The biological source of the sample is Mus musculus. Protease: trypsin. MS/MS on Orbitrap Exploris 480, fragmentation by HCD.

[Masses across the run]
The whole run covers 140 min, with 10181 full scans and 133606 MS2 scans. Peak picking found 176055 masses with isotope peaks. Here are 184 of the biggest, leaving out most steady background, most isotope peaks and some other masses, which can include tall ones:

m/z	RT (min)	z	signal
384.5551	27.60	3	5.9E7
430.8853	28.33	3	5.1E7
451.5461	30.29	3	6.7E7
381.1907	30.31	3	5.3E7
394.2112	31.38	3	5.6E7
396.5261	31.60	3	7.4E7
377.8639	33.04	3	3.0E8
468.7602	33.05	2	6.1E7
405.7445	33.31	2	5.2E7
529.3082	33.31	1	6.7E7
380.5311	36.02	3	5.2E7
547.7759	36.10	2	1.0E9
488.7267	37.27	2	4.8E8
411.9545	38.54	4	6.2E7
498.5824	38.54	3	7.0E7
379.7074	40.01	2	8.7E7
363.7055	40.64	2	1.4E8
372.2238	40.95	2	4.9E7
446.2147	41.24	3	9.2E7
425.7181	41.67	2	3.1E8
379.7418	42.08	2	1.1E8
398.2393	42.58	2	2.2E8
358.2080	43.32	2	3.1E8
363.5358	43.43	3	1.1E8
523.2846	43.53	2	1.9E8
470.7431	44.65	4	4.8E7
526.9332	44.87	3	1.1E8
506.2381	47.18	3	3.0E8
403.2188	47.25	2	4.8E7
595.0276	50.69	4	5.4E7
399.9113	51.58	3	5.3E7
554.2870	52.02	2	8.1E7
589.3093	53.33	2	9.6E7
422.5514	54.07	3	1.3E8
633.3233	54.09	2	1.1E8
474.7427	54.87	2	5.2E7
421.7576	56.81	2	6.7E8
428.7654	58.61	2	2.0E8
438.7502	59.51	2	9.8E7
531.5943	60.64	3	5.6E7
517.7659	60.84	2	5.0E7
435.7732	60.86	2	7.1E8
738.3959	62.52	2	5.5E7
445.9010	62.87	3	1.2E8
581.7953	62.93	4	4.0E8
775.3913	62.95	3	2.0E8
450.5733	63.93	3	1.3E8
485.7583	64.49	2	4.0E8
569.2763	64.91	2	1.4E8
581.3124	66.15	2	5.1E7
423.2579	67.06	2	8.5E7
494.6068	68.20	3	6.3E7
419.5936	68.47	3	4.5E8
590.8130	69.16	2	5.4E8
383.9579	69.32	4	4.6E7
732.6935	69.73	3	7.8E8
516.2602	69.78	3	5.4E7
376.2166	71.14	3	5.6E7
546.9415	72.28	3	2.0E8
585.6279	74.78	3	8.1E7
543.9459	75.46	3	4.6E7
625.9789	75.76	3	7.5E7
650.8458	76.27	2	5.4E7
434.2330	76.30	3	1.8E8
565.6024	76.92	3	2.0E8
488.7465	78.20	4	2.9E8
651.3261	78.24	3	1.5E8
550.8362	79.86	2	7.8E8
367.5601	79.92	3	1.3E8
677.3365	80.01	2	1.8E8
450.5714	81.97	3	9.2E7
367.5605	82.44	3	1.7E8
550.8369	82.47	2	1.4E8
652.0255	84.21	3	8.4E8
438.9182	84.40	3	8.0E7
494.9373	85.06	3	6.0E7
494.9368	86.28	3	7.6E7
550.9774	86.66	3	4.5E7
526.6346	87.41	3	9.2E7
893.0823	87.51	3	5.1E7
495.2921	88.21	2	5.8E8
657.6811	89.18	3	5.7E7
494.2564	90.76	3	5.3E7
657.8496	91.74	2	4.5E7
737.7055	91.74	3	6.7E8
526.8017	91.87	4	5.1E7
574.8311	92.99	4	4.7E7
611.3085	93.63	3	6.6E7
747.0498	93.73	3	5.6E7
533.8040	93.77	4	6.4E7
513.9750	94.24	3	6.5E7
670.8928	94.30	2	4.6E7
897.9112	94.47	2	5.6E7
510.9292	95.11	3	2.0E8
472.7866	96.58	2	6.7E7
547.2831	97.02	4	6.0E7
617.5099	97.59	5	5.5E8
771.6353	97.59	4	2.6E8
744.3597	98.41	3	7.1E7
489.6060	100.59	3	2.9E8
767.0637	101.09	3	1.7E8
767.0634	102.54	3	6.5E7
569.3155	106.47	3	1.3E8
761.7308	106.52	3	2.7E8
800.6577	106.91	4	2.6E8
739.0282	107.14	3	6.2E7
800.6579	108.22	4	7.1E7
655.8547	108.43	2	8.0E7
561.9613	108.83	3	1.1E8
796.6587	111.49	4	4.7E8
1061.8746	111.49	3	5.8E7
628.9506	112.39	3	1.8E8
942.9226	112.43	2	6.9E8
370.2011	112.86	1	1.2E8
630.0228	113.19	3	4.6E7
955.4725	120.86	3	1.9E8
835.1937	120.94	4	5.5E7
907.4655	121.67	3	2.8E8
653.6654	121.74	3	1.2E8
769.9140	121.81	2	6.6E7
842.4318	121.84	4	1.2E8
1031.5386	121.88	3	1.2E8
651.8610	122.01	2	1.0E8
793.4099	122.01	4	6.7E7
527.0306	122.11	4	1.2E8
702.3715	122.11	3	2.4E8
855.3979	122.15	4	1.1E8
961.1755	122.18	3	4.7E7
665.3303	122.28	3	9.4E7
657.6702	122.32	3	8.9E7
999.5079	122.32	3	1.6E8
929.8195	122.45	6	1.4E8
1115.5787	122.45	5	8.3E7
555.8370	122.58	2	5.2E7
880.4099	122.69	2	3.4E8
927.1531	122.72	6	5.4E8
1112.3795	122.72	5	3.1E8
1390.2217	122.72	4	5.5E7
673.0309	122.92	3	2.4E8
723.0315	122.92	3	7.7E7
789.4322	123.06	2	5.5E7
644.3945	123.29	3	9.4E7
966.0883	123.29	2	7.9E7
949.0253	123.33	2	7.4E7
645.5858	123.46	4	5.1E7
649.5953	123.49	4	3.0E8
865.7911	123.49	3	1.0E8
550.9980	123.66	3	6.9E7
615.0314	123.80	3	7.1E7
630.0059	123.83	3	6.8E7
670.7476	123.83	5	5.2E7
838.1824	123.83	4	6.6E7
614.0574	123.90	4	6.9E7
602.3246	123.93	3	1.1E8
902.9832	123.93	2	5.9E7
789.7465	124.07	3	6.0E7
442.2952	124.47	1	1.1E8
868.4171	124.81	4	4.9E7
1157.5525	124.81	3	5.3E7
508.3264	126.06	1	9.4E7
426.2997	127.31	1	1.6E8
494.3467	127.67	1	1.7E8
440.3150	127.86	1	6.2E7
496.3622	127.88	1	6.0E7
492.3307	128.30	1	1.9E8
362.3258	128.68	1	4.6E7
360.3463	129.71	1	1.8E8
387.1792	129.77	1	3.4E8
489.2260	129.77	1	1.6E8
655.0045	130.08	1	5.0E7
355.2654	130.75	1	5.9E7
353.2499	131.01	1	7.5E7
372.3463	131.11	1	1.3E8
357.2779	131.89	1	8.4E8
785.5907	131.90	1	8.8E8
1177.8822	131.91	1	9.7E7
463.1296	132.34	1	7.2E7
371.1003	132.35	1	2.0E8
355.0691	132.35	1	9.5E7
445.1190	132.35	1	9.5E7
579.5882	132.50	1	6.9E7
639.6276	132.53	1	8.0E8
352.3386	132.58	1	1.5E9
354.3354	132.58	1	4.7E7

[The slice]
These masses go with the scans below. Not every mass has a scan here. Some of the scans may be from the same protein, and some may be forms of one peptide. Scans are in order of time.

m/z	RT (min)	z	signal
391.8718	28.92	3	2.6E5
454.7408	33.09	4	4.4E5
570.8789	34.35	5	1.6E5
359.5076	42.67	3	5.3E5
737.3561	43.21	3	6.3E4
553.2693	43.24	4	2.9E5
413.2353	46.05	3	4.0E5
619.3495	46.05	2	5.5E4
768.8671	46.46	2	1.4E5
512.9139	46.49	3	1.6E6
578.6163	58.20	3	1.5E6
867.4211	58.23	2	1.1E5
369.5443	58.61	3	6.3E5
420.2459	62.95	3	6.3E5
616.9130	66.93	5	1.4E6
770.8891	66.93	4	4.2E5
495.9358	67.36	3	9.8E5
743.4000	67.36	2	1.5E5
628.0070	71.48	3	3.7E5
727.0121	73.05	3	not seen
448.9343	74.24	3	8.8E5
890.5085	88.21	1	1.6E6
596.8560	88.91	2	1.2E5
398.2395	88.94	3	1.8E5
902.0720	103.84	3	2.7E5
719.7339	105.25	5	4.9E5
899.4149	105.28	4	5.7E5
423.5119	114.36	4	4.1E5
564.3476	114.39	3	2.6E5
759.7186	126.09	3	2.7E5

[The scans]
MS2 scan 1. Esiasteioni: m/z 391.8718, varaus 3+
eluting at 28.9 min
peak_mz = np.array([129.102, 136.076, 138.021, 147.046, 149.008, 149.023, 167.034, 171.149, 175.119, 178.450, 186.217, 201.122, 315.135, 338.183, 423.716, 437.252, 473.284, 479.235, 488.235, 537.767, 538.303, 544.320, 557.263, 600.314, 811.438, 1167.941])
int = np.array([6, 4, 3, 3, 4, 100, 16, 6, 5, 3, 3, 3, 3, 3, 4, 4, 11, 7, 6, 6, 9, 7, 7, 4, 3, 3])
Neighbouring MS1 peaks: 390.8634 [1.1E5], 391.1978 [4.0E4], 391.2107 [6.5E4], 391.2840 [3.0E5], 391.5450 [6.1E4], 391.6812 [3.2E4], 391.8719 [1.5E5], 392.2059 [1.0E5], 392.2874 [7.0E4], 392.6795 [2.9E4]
Annotated peaks: 136.076 -> immonium Y; 171.149 -> a2; 175.119 -> y1; 338.183 -> y2; 423.716 -> y7^2; 437.252 -> y3; 479.235 -> y8-H2O^2; 488.235 -> y8^2; 537.767 -> y9^2; 538.303 -> y4
Proposed peptide: VVEGNHTVYR
Certainty: 99%
Other possibilities: nothing close
Source protein: Cytohesin-1 (Cyth1, Q9QX11)

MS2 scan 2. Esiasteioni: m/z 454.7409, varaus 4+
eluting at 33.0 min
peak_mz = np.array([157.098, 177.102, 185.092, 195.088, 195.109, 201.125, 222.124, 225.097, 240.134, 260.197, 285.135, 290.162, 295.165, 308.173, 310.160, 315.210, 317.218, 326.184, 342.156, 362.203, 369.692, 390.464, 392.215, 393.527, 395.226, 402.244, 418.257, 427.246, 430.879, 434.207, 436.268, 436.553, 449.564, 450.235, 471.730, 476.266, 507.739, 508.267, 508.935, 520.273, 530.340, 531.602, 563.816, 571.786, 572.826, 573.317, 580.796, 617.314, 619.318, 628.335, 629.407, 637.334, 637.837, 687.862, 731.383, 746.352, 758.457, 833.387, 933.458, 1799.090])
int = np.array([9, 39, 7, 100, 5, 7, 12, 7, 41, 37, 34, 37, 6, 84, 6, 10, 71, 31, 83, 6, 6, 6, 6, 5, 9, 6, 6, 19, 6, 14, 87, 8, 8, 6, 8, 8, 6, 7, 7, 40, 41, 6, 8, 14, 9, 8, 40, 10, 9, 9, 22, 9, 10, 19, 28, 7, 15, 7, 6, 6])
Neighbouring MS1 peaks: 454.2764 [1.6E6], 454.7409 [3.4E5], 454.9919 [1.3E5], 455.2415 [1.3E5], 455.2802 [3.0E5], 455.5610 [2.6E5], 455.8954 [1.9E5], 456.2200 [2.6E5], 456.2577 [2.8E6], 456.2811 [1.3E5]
Annotated peaks: 240.134 -> b2-H2O; 315.210 -> y6^2; 450.235 -> parent-H2O^4; 520.273 -> y14^3; 530.340 -> y5; 563.816 -> y10-H2O^2; 572.826 -> y10^2; 628.335 -> y11-H2O^2; 629.407 -> y6; 637.334 -> y11^2; 637.837 -> y11^2 M+1; 687.862 -> y12^2; 731.383 -> y13^2; 758.457 -> y7
Proposed peptide: EKPSTEEEKEVGGLRK
Certainty: 99%
Other possibilities: nothing close
Source protein: Zinc transporter SLC39A7 (Slc39a7, Q31125)

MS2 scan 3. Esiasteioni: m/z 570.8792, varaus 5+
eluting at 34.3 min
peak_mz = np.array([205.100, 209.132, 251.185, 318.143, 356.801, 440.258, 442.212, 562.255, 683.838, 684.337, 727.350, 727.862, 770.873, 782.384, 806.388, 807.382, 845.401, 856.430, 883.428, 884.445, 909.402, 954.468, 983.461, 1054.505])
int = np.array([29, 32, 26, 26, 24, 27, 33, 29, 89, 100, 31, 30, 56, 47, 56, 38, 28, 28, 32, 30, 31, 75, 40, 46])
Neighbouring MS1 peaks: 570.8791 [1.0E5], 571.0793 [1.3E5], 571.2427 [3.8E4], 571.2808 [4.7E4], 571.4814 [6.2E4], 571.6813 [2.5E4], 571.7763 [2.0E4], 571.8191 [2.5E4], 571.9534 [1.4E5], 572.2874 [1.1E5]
Annotated peaks: 440.258 -> y4; 562.255 -> b12-NH3^2; 683.838 -> y13^2; 684.337 -> y6; 727.350 -> y14^2; 770.873 -> y15^2; 782.384 -> b17-H2O^2; 806.388 -> y16^2; 983.461 -> y9; 1054.505 -> y10
Proposed peptide: GEATAERPGEAAVASSPSKANGQEN(+0.98)GHVK
Certainty: 65%
Other possibilities: GEATAERPGEAAVASSPSKAN(+0.98)GQENGHVK [15%]
Source protein: Myristoylated alanine-rich C-kinase substrate (Marcks, P26645), if the peptide is right

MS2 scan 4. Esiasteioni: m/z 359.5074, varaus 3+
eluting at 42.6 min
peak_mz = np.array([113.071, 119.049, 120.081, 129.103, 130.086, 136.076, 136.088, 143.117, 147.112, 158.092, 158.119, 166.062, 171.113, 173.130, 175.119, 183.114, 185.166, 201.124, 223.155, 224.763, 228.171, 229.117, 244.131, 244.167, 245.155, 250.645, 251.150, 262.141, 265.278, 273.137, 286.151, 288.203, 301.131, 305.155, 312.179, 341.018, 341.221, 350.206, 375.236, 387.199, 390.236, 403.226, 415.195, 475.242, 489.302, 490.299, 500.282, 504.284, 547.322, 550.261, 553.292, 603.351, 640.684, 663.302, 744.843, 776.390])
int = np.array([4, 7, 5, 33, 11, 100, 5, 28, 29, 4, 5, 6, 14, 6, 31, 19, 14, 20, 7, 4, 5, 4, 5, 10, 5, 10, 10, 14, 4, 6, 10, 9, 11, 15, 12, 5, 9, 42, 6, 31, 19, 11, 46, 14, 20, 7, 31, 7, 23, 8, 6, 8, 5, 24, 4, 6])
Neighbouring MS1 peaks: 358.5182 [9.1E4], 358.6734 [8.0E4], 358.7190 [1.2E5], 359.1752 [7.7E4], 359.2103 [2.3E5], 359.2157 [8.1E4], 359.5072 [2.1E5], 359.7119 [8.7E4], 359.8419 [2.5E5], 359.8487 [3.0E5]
Annotated peaks: 136.076 -> immonium Y; 158.092 -> y1-NH3; 175.119 -> y1; 273.137 -> a2; 301.131 -> b2; 305.155 -> y7^3; 312.179 -> y2; 475.242 -> y3; 663.302 -> y5; 776.390 -> y6
Proposed peptide: YHLGMYHR
Certainty: 75%
Other possibilities: nothing close
Source protein: 2-oxoglutarate dehydrogenase complex component E1 (Ogdh, Q60597), if the peptide is right

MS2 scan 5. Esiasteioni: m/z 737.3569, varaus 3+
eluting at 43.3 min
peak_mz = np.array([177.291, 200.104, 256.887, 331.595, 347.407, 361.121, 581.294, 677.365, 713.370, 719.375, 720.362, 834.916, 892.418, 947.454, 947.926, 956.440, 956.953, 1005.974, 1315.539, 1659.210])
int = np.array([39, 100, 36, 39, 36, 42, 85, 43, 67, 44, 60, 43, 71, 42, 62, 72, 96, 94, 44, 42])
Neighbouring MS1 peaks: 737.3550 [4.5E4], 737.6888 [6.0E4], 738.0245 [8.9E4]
Annotated peaks: 200.104 -> b2; 713.370 -> y12^2; 834.916 -> y14^2; 892.418 -> y15^2; 947.454 -> y16-H2O^2; 947.926 -> y16-NH3^2; 956.440 -> y16^2; 1005.974 -> y17^2
Proposed peptide: AQVQDNESLSHLNREQEGR
Certainty: 90%
Other possibilities: nothing close
Source protein: Golgin subfamily A member 2 (Golga2, Q921M4)

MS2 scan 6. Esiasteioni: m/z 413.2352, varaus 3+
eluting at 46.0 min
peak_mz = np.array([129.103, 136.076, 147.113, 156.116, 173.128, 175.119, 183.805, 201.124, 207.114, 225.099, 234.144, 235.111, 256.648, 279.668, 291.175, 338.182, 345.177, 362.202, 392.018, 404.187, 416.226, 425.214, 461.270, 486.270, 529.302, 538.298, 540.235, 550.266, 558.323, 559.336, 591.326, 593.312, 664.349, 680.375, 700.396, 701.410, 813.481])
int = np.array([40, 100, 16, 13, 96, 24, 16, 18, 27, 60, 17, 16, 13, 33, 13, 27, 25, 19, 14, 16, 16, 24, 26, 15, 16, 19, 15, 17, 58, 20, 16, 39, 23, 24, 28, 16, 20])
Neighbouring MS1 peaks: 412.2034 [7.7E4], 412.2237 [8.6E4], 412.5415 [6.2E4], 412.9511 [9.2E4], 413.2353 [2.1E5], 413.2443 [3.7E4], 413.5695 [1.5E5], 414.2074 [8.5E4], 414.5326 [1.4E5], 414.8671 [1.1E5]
Annotated peaks: 129.103 -> y1-H2O; 147.113 -> y1; 173.128 -> a2; 201.124 -> b2; 225.099 -> internal SH; 234.144 -> y2; 279.668 -> y5^2; 338.182 -> internal LSH; 345.177 -> y3-NH3; 362.202 -> y3; 425.214 -> b4; 461.270 -> y4; 538.298 -> b5; 558.323 -> y5; 591.326 -> b6-H2O; 680.375 -> b7; 700.396 -> y7; 813.481 -> y8
Proposed peptide: SLSHLAAPVQSK
Certainty: 99%
Other possibilities: nothing close
Source protein: Golgin subfamily A member 2 (Golga2, Q921M4)

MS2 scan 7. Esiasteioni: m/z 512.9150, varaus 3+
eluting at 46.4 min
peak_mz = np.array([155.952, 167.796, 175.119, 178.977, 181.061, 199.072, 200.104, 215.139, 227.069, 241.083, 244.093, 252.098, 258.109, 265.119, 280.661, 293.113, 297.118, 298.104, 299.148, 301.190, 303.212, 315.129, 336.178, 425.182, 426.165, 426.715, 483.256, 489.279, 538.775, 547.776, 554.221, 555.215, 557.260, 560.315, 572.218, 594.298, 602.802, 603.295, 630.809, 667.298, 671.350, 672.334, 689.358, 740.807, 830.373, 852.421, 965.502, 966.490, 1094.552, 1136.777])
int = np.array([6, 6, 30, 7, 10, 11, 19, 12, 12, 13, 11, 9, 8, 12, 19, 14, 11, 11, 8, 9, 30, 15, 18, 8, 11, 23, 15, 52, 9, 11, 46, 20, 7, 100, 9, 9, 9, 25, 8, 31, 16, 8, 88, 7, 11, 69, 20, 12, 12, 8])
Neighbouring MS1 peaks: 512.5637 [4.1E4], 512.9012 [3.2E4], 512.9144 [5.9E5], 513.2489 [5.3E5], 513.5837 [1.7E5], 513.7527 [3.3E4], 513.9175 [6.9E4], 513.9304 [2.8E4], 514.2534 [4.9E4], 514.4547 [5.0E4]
Annotated peaks: 175.119 -> y1; 200.104 -> internal AQ; 227.069 -> b2-NH3; 244.093 -> b2; 258.109 -> internal QE; 265.119 -> internal YE-CO; 280.661 -> y5^2; 293.113 -> internal YE; 297.118 -> b3-H2O; 298.104 -> b3-NH3; 303.212 -> y2; 315.129 -> b3; 336.178 -> y6-H2O^2; 425.182 -> b4-H2O; 426.165 -> b4-NH3; 426.715 -> y7^2; 483.256 -> y8^2; 489.279 -> y4; 538.775 -> y9-H2O^2; 547.776 -> y9^2; 554.221 -> b5-H2O; 560.315 -> y5; 602.802 -> y10-H2O^2; 603.295 -> y10-NH3^2; 667.298 -> b6-H2O; 671.350 -> y6-H2O; 672.334 -> y6-NH3; 689.358 -> y6; 830.373 -> b7-H2O; 852.421 -> y7; 965.502 -> y8; 1094.552 -> y9
Proposed peptide: QDAQELYEAGEKR
Certainty: 99%
Other possibilities: nothing close
Source protein: Annexin A4 (Anxa4, P97429)

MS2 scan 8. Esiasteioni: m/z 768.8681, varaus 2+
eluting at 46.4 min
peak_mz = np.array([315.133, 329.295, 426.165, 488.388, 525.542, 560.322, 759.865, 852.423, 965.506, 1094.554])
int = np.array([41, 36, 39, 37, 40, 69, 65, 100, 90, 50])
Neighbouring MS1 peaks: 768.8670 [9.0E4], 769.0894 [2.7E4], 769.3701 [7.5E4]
The same neutral mass as scan 7, in a different charge state and at about the same time. Shared peaks include that scan's b3, y5, y7, y8 and y9.
Annotated peaks: 315.133 -> b3; 426.165 -> b4-NH3; 560.322 -> y5; 759.865 -> parent-H2O^2; 852.423 -> y7; 965.506 -> y8; 1094.554 -> y9
Proposed peptide: QDAQELYEAGEKR
Certainty: 90%
Other possibilities: nothing close
Source protein: Annexin A4 (Anxa4, P97429)

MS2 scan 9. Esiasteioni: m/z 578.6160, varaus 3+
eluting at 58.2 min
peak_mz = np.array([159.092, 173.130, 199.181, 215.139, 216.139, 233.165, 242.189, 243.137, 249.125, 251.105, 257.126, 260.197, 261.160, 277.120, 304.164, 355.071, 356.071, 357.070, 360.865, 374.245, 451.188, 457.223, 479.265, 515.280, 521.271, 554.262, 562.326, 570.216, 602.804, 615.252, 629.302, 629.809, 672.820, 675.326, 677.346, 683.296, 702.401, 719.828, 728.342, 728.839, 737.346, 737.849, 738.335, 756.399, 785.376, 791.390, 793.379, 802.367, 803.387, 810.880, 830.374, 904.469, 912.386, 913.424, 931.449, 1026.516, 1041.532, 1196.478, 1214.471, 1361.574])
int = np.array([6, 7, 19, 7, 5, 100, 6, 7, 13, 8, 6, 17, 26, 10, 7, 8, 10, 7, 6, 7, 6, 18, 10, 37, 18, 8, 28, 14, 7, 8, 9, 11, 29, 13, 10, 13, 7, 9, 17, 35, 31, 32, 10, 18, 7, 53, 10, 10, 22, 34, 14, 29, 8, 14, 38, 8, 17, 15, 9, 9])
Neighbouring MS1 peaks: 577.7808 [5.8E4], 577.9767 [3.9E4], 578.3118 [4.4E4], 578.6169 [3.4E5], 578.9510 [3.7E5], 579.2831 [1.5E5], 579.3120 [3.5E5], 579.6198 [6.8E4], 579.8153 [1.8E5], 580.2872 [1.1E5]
Annotated peaks: 233.165 -> a2; 249.125 -> internal FE-CO; 260.197 -> y2; 261.160 -> b2; 277.120 -> internal FE; 374.245 -> y3; 521.271 -> y9^2; 562.326 -> y5; 629.302 -> y11^2; 629.809 -> y11^2 M+1; 672.820 -> y12^2; 677.346 -> y6; 728.342 -> y13-H2O^2; 728.839 -> y13-NH3^2; 737.346 -> y13^2; 737.849 -> y13^2 M+1; 791.390 -> y7; 802.367 -> y14-NH3^2; 810.880 -> y14^2; 830.374 -> b7; 904.469 -> y8; 1041.532 -> y9
Proposed peptide: LFESSEHINDTSNLK
Certainty: 99%
Other possibilities: nothing close
Source protein: Protein EVI2B (Evi2b, Q8VD58)

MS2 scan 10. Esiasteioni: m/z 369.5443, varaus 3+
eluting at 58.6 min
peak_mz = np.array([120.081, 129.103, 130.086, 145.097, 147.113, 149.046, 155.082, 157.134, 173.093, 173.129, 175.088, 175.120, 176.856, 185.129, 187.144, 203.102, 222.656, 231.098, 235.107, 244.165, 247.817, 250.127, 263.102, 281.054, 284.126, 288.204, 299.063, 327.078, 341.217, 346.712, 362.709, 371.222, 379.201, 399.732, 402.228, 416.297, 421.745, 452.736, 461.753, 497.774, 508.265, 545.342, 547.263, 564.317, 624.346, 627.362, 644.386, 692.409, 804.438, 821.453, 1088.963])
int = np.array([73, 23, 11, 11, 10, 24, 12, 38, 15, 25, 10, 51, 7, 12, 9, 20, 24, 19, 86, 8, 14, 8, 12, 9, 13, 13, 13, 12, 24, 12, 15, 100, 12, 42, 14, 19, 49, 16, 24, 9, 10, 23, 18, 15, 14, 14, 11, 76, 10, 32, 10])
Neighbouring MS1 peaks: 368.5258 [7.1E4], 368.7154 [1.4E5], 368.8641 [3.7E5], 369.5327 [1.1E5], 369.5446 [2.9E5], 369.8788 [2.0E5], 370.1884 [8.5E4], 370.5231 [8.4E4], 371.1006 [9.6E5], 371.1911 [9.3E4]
Annotated peaks: 120.081 -> immonium F; 129.103 -> y1-H2O; 130.086 -> y1-NH3; 147.113 -> y1; 157.134 -> a2; 185.129 -> b2; 346.712 -> y5^2; 402.228 -> y6-H2O^2; 416.297 -> y3; 461.753 -> y7^2; 545.342 -> y4; 692.409 -> y5; 821.453 -> y6
Proposed peptide: LATEFELRK
Certainty: 99%
Other possibilities: nothing close
Source protein: CCR4-NOT transcription complex subunit 1 (Cnot1, Q6ZQ08)

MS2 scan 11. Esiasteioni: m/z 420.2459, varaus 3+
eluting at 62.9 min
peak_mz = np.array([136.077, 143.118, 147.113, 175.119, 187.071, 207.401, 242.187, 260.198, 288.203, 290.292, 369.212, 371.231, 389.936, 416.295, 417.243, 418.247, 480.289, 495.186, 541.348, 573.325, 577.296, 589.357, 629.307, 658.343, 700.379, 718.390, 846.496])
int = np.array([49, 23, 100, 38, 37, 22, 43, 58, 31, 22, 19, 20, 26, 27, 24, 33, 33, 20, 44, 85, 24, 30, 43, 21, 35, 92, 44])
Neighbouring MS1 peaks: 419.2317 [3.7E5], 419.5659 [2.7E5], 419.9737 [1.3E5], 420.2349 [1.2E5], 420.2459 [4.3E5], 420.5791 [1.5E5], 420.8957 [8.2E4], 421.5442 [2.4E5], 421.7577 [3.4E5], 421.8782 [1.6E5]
Annotated peaks: 143.118 -> a2; 147.113 -> y1; 187.071 -> internal GE; 242.187 -> y2-H2O; 260.198 -> y2; 371.231 -> y3-H2O; 480.289 -> y8^2; 573.325 -> y10^2; 589.357 -> y5; 846.496 -> y7
Proposed peptide: LGELKETVELK
Certainty: 99%
Other possibilities: nothing close
Source protein: Golgin subfamily A member 2 (Golga2, Q921M4)

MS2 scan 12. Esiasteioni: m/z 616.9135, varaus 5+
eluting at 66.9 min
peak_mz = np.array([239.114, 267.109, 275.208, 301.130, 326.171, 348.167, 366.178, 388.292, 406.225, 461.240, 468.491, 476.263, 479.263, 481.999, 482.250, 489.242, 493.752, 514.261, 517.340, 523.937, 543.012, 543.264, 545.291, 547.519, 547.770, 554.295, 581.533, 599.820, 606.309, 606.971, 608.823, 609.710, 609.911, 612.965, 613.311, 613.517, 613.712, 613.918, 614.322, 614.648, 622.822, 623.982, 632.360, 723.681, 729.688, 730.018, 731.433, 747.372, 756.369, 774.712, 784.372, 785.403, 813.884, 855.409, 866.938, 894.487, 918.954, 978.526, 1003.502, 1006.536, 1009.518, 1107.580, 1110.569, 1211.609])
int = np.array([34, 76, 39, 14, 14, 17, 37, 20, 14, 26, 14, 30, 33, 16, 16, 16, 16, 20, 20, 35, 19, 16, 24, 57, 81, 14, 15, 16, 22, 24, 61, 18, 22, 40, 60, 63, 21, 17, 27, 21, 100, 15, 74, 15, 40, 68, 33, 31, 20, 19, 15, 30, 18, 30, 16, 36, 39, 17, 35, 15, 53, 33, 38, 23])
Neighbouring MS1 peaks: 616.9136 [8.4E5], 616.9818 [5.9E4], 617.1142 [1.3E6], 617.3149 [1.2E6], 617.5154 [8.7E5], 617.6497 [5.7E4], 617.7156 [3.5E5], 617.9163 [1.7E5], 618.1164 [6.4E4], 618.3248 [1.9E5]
Annotated peaks: 239.114 -> a2; 267.109 -> b2; 275.208 -> y2; 301.130 -> internal YH; 326.171 -> internal PID; 348.167 -> b3-H2O; 366.178 -> b3; 388.292 -> y3; 479.263 -> b4; 517.340 -> y4; 523.937 -> b14^3; 545.291 -> b10-H2O^2; 554.295 -> b10^2; 606.309 -> y10^2; 612.965 -> y15^3; 613.311 -> parent-H2O^5; 613.517 -> parent-NH3^5; 613.712 -> parent-NH3^5 M+1; 613.918 -> parent-NH3^5 M+2; 622.822 -> b11^2; 623.982 -> b16^3; 632.360 -> y5; 729.688 -> b19^3; 730.018 -> b19^3 M+1; 731.433 -> y6; 747.372 -> y12-H2O^2; 756.369 -> y12^2; 785.403 -> b14^2; 813.884 -> y13^2; 855.409 -> b22^3; 866.938 -> b15^2; 894.487 -> y7; 918.954 -> y15^2; 1006.536 -> b9; 1009.518 -> y8; 1107.580 -> b10; 1110.569 -> y9; 1211.609 -> y10
Proposed peptide: HEVLKENGVTHPIDYHTTDYVDEIKK
Certainty: 99%
Other possibilities: nothing close
Source protein: Synaptic vesicle membrane protein VAT-1 homolog (Vat1, Q62465)

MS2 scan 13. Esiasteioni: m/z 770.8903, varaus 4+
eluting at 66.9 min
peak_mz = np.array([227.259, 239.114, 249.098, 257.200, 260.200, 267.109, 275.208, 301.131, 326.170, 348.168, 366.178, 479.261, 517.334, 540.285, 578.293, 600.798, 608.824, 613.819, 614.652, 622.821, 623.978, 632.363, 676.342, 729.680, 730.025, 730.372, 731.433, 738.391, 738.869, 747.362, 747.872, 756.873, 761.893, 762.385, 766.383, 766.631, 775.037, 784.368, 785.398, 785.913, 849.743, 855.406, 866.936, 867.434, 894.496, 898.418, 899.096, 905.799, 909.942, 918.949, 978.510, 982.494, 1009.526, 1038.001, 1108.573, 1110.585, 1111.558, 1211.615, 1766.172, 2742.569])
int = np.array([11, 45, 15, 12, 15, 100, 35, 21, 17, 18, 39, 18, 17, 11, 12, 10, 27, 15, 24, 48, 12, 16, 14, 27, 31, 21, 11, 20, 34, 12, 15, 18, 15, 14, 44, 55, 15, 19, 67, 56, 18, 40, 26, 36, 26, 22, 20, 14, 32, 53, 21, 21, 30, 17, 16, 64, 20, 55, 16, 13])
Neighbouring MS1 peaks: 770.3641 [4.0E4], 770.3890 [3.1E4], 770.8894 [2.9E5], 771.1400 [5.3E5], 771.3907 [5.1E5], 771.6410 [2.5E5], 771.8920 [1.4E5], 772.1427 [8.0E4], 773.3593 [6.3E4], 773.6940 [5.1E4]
Same neutral mass as scan 12, in a different charge state and at about the same time. Recurring here: that scan's y2, y4, y5, y6, y7, y8, y10 and y15^2.
Annotated peaks: 239.114 -> a2; 249.098 -> b2-H2O; 267.109 -> b2; 275.208 -> y2; 301.131 -> internal YH; 326.170 -> internal PID; 348.168 -> b3-H2O; 366.178 -> b3; 479.261 -> b4; 517.334 -> y4; 578.293 -> b15^3; 613.819 -> b11-H2O^2; 622.821 -> b11^2; 623.978 -> b16^3; 632.363 -> y5; 729.680 -> b19^3; 731.433 -> y6; 747.362 -> y12-H2O^2; 766.383 -> parent-H2O^4; 766.631 -> parent-NH3^4; 785.398 -> b14^2; 855.406 -> b22^3; 866.936 -> b15^2; 867.434 -> b15^2 M+1; 894.496 -> y7; 898.418 -> b23^3; 905.799 -> y23^3; 909.942 -> y15-H2O^2; 918.949 -> y15^2; 1009.526 -> y8; 1038.001 -> y17^2; 1211.615 -> y10
Proposed peptide: HEVLKENGVTHPIDYHTTDYVDEIKK
Certainty: 99%
Other possibilities: nothing close
Source protein: Synaptic vesicle membrane protein VAT-1 homolog (Vat1, Q62465)

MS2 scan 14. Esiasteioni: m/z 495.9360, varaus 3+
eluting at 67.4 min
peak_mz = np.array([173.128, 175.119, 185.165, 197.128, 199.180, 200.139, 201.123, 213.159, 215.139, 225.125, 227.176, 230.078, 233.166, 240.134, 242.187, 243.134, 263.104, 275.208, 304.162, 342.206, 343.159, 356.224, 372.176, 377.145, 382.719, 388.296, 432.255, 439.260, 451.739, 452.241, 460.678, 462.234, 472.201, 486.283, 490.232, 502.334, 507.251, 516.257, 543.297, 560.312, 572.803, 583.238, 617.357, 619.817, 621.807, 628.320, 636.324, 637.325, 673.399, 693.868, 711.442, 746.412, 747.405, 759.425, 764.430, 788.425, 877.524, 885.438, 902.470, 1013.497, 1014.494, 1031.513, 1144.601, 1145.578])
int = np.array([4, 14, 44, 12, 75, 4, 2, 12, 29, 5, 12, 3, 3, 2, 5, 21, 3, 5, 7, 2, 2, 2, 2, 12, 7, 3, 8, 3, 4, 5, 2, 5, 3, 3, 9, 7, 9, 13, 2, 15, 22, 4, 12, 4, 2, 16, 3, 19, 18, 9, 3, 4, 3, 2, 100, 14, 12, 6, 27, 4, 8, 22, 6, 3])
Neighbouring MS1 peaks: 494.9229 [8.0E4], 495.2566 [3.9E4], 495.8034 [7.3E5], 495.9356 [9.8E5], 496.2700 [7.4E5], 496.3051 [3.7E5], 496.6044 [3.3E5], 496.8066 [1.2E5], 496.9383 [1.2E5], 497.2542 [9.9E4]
Annotated peaks: 175.119 -> y1; 185.165 -> a2; 213.159 -> b2; 215.139 -> internal LE-CO; 225.125 -> internal LE-H2O; 230.078 -> internal ND; 243.134 -> internal LE; 304.162 -> y2; 342.206 -> b3; 372.176 -> internal ELE; 432.255 -> y3; 451.739 -> y7^2; 472.201 -> internal LEND; 507.251 -> y8-H2O^2; 516.257 -> y8^2; 543.297 -> y4-NH3; 560.312 -> y4; 572.803 -> y9^2; 628.320 -> y10-H2O^2; 637.325 -> y10^2; 673.399 -> y5; 693.868 -> y11^2; 788.425 -> y6; 885.438 -> y7-NH3; 902.470 -> y7; 1013.497 -> y8-H2O; 1014.494 -> y8-NH3; 1031.513 -> y8; 1144.601 -> y9
Proposed peptide: VLELENDLQKER
Certainty: 99%
Other possibilities: nothing close
Source protein: Huntingtin-interacting protein 1 (Hip1, Q8VD75)

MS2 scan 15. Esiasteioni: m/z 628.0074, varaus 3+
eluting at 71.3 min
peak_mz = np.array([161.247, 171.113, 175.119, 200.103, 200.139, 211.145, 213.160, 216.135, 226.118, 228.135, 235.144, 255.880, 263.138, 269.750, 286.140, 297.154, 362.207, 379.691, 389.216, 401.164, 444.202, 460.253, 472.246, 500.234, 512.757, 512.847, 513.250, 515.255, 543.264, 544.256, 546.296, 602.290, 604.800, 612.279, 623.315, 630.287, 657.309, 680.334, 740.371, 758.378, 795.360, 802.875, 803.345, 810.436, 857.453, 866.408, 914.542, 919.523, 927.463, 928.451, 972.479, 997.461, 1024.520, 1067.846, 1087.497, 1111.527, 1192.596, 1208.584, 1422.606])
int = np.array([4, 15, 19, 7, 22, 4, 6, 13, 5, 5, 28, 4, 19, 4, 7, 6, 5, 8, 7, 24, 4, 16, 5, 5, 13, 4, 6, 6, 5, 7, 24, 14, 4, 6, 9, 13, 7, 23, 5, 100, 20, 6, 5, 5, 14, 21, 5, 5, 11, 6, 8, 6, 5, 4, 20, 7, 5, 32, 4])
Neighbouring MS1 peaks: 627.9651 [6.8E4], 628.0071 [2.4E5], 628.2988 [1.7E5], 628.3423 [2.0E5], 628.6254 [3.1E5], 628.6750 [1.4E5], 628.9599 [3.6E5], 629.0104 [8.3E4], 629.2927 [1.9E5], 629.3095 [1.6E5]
Annotated peaks: 175.119 -> y1; 226.118 -> internal GPA; 235.144 -> a2; 263.138 -> b2; 362.207 -> b3; 512.757 -> y10^2; 515.255 -> y5; 602.290 -> y6; 604.800 -> y12^2; 810.436 -> y16^2; 927.463 -> y9; 1024.520 -> y10; 1111.527 -> y11; 1208.584 -> y12
Proposed peptide: VYVLAKPSPPEVSGPADR
Certainty: 99%
Other possibilities: nothing close
Source protein: Tyrosine-protein phosphatase non-receptor type substrate 1 (Sirpa, P97797)

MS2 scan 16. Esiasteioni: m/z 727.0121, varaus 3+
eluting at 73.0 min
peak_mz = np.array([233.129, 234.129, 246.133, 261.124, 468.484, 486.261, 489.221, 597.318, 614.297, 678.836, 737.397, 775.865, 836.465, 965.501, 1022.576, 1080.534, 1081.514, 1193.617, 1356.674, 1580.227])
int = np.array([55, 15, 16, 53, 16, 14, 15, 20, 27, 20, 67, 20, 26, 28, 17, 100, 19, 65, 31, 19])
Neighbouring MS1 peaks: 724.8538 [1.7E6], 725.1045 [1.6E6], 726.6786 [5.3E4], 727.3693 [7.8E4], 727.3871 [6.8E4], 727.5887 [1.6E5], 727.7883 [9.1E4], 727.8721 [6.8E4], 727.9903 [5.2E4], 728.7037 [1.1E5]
Annotated peaks: nothing assigned
Proposed peptide: not identified

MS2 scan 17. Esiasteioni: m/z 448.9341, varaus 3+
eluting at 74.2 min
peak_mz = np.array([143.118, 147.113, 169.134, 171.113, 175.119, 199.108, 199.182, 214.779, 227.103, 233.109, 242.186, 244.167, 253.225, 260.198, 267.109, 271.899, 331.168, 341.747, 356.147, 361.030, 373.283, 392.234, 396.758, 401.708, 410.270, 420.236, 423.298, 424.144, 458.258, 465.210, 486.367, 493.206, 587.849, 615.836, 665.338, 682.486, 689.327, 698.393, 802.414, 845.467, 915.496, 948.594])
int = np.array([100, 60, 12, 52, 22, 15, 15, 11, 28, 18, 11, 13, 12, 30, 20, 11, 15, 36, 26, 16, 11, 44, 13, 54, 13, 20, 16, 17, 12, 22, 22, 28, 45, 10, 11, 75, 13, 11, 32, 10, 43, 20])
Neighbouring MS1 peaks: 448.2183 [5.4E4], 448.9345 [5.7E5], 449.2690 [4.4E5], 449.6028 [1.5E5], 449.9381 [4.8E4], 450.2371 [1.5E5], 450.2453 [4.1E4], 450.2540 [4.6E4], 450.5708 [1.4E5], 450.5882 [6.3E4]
Annotated peaks: 143.118 -> a2; 147.113 -> y1; 171.113 -> b2; 242.186 -> y2-H2O; 260.198 -> y2; 373.283 -> y3; 392.234 -> y10^3; 587.849 -> y10^2; 915.496 -> b8
Proposed peptide: GIQFLIENGLLK
Certainty: 65%
Other possibilities: nothing close
Source protein: Cytohesin-1 (Cyth1, Q9QX11), if the peptide is right

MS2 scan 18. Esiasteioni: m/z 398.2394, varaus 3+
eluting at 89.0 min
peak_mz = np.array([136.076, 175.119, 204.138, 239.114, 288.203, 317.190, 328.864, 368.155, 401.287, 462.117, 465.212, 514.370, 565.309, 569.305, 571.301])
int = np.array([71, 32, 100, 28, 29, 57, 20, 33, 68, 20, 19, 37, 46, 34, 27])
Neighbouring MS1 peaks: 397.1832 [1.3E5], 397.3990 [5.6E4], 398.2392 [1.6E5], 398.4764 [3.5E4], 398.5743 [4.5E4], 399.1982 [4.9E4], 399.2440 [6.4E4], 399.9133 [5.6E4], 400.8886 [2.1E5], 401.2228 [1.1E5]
Annotated peaks: 175.119 -> y1; 239.114 -> b2; 288.203 -> y2; 368.155 -> b3; 401.287 -> y3; 465.212 -> b4; 514.370 -> y4
Proposed peptide: THEPLTLLLR
Certainty: 99%
Other possibilities: nothing close
Source protein: CST complex subunit CTC1 (Ctc1, Q5SUQ9)

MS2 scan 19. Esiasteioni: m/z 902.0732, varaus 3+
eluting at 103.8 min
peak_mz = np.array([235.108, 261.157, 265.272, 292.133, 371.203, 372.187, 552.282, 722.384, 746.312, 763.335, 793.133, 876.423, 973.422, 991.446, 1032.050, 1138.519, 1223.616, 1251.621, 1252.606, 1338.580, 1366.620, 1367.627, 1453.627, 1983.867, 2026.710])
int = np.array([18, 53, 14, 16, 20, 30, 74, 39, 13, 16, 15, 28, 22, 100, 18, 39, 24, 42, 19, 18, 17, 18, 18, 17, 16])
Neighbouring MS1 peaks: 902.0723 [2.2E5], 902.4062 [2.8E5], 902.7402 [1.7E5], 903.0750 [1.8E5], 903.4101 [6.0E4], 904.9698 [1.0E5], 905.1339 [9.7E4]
Annotated peaks: 261.157 -> y2; 292.133 -> b5-NH3^2; 371.203 -> y3-H2O; 372.187 -> y3-NH3; 552.282 -> y4; 722.384 -> y6; 746.312 -> b6-NH3; 763.335 -> b6; 876.423 -> b7; 973.422 -> b8-H2O; 991.446 -> b8; 1138.519 -> b9; 1251.621 -> b10; 1338.580 -> y11; 1366.620 -> b11; 1367.627 -> b11 M+1; 1453.627 -> y12
Proposed peptide: EAQRDYLDFLDDEEDQGIYQNK
Certainty: 90%
Other possibilities: nothing close
Source protein: DNA replication licensing factor MCM3 (Mcm3, P25206)

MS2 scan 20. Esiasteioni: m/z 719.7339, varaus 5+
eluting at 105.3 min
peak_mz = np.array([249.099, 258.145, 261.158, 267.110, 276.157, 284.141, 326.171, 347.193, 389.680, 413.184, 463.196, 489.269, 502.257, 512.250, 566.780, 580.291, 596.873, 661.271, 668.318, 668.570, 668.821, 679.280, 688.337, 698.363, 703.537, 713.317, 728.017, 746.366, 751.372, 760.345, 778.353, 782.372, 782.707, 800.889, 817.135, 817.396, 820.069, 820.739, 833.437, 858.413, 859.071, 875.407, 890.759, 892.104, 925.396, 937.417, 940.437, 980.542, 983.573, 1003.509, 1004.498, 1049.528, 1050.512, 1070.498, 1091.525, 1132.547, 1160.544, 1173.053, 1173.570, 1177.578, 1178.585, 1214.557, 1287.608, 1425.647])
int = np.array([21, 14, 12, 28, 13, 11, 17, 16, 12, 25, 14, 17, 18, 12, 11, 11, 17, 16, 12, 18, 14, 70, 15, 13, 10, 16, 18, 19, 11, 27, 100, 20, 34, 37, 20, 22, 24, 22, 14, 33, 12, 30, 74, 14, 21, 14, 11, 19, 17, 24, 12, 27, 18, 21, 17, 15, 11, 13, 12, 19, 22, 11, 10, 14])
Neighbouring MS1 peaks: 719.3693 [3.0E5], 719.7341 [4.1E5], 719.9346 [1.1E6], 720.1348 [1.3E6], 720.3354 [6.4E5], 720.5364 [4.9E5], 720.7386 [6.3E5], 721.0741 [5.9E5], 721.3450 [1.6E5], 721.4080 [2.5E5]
Annotated peaks: 249.099 -> b2-H2O; 258.145 -> y2-H2O; 267.110 -> b2; 276.157 -> y2; 284.141 -> internal PW; 326.171 -> internal PDL; 347.193 -> y3; 389.680 -> b6^2; 413.184 -> internal PWE; 463.196 -> b7^2; 489.269 -> y5; 502.257 -> y9^2; 512.250 -> internal PWEV; 566.780 -> y10^2; 661.271 -> b5-H2O; 679.280 -> b5; 728.017 -> y18^3; 746.366 -> y7; 760.345 -> b6-H2O; 778.353 -> b6; 782.372 -> y19^3; 782.707 -> y19^3 M+1; 800.889 -> y14^2; 820.069 -> y20^3; 858.413 -> y15^2; 875.407 -> y8; 890.759 -> y22^3; 925.396 -> b7; 940.437 -> b14^2; 1003.509 -> y9; 1091.525 -> y18^2; 1132.547 -> y10; 1173.053 -> y19^2
Proposed peptide: EHPWEVM(+15.99)PDLYFYRDPEEIEKEEQAAAEK
Certainty: 99%
Other possibilities: nothing close
Source protein: Small ribosomal subunit protein uS2 (Rpsa, P14206)

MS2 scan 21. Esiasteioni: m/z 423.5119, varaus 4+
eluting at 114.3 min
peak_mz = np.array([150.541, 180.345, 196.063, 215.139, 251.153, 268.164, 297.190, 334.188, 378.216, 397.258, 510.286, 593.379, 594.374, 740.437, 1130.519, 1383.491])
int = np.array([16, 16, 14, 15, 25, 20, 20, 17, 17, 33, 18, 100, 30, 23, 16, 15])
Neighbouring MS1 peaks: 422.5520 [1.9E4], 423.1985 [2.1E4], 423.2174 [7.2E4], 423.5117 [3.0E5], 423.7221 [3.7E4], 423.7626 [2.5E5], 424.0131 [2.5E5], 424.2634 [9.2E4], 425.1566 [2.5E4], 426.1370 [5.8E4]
Annotated peaks: 268.164 -> internal PGL; 297.190 -> y5^2; 334.188 -> internal PVH; 397.258 -> y3; 593.379 -> y5; 740.437 -> y6
Proposed peptide: LSKPGLLELFPVHLK
Certainty: 60%
Other possibilities: nothing close
Source protein: Sialic acid-binding Ig-like lectin 12 (Siglec12, Q91Y57), if the peptide is right

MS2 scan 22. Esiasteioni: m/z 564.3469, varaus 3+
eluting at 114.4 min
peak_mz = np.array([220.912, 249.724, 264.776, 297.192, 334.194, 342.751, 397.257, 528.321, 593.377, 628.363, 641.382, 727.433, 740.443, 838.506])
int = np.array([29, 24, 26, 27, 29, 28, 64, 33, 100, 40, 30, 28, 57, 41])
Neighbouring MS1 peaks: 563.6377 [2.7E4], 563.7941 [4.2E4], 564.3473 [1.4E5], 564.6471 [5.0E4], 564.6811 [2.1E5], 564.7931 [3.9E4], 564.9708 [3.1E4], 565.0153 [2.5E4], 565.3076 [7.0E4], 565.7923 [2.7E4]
Annotated peaks: 297.192 -> y5^2; 397.257 -> y3; 593.377 -> y5; 740.443 -> y6; 838.506 -> b8
Proposed peptide: LSKPGLLELFPVHLK
Certainty: 90%
Other possibilities: nothing close
Source protein: Sialic acid-binding Ig-like lectin 12 (Siglec12, Q91Y57)

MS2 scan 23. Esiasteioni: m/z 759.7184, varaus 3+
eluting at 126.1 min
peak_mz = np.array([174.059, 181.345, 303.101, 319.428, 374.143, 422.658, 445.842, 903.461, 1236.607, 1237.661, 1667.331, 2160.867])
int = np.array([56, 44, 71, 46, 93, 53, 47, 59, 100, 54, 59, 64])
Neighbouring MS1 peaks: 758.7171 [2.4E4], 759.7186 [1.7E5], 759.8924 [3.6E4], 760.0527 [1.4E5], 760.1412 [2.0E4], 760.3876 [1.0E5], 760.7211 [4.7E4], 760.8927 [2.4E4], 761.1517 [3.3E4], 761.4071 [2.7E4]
Annotated peaks: 174.059 -> b1; 303.101 -> b2; 374.143 -> b3; 903.461 -> y7-H2O; 1236.607 -> y10
Proposed peptide: (+42.01)-MEAVLNELVSVEDLKNFER
Certainty: 60%
Other possibilities: nothing close
Source protein: Mitochondrial fission 1 protein (Fis1, Q9CQ92), if the peptide is right

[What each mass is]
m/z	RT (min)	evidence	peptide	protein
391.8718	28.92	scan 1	VVEGNHTVYR	Cyth1
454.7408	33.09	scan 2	EKPSTEEEKEVGGLRK	Slc39a7
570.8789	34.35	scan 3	GEATAERPGEAAVASSPSKANGQEN(+0.98)GHVK (uncertain)	Marcks, if the peptide is right
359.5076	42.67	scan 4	YHLGMYHR (uncertain)	Ogdh, if the peptide is right
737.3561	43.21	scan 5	AQVQDNESLSHLNREQEGR	Golga2
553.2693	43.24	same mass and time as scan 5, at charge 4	AQVQDNESLSHLNREQEGR	Golga2
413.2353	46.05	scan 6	SLSHLAAPVQSK	Golga2
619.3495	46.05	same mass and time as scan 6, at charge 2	SLSHLAAPVQSK	Golga2
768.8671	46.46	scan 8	QDAQELYEAGEKR	Anxa4
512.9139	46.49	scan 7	QDAQELYEAGEKR	Anxa4
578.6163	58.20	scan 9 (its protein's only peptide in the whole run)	LFESSEHINDTSNLK	Evi2b (rests on one peptide)
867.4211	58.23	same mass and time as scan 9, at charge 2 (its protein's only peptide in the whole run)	LFESSEHINDTSNLK	Evi2b (rests on one peptide)
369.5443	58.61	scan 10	LATEFELRK	Cnot1
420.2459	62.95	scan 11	LGELKETVELK	Golga2
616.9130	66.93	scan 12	HEVLKENGVTHPIDYHTTDYVDEIKK	Vat1
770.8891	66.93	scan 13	HEVLKENGVTHPIDYHTTDYVDEIKK	Vat1
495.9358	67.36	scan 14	VLELENDLQKER	Hip1
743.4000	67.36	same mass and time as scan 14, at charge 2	VLELENDLQKER	Hip1
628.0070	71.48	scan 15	VYVLAKPSPPEVSGPADR	Sirpa
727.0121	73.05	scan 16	unknown	-
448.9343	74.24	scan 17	GIQFLIENGLLK (uncertain)	Cyth1, if the peptide is right
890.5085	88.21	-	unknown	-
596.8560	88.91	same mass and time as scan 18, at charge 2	THEPLTLLLR	Ctc1
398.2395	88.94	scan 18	THEPLTLLLR	Ctc1
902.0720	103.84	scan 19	EAQRDYLDFLDDEEDQGIYQNK	Mcm3
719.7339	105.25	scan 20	EHPWEVM(+15.99)PDLYFYRDPEEIEKEEQAAAEK	Rpsa
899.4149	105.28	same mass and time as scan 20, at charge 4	EHPWEVM(+15.99)PDLYFYRDPEEIEKEEQAAAEK	Rpsa
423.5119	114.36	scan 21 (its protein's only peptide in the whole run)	LSKPGLLELFPVHLK (uncertain)	Siglec12, if the peptide is right (rests on one peptide)
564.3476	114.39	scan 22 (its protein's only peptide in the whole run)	LSKPGLLELFPVHLK	Siglec12 (rests on one peptide)
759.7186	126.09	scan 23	(+42.01)-MEAVLNELVSVEDLKNFER (uncertain)	Fis1, if the peptide is right

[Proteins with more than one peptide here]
- Scans 5, 6 and 11: 3 peptides of Golgin subfamily A member 2 (Golga2, Q921M4). These scans cover residues 485-503, 591-601 and 764-775 of its 999 residues.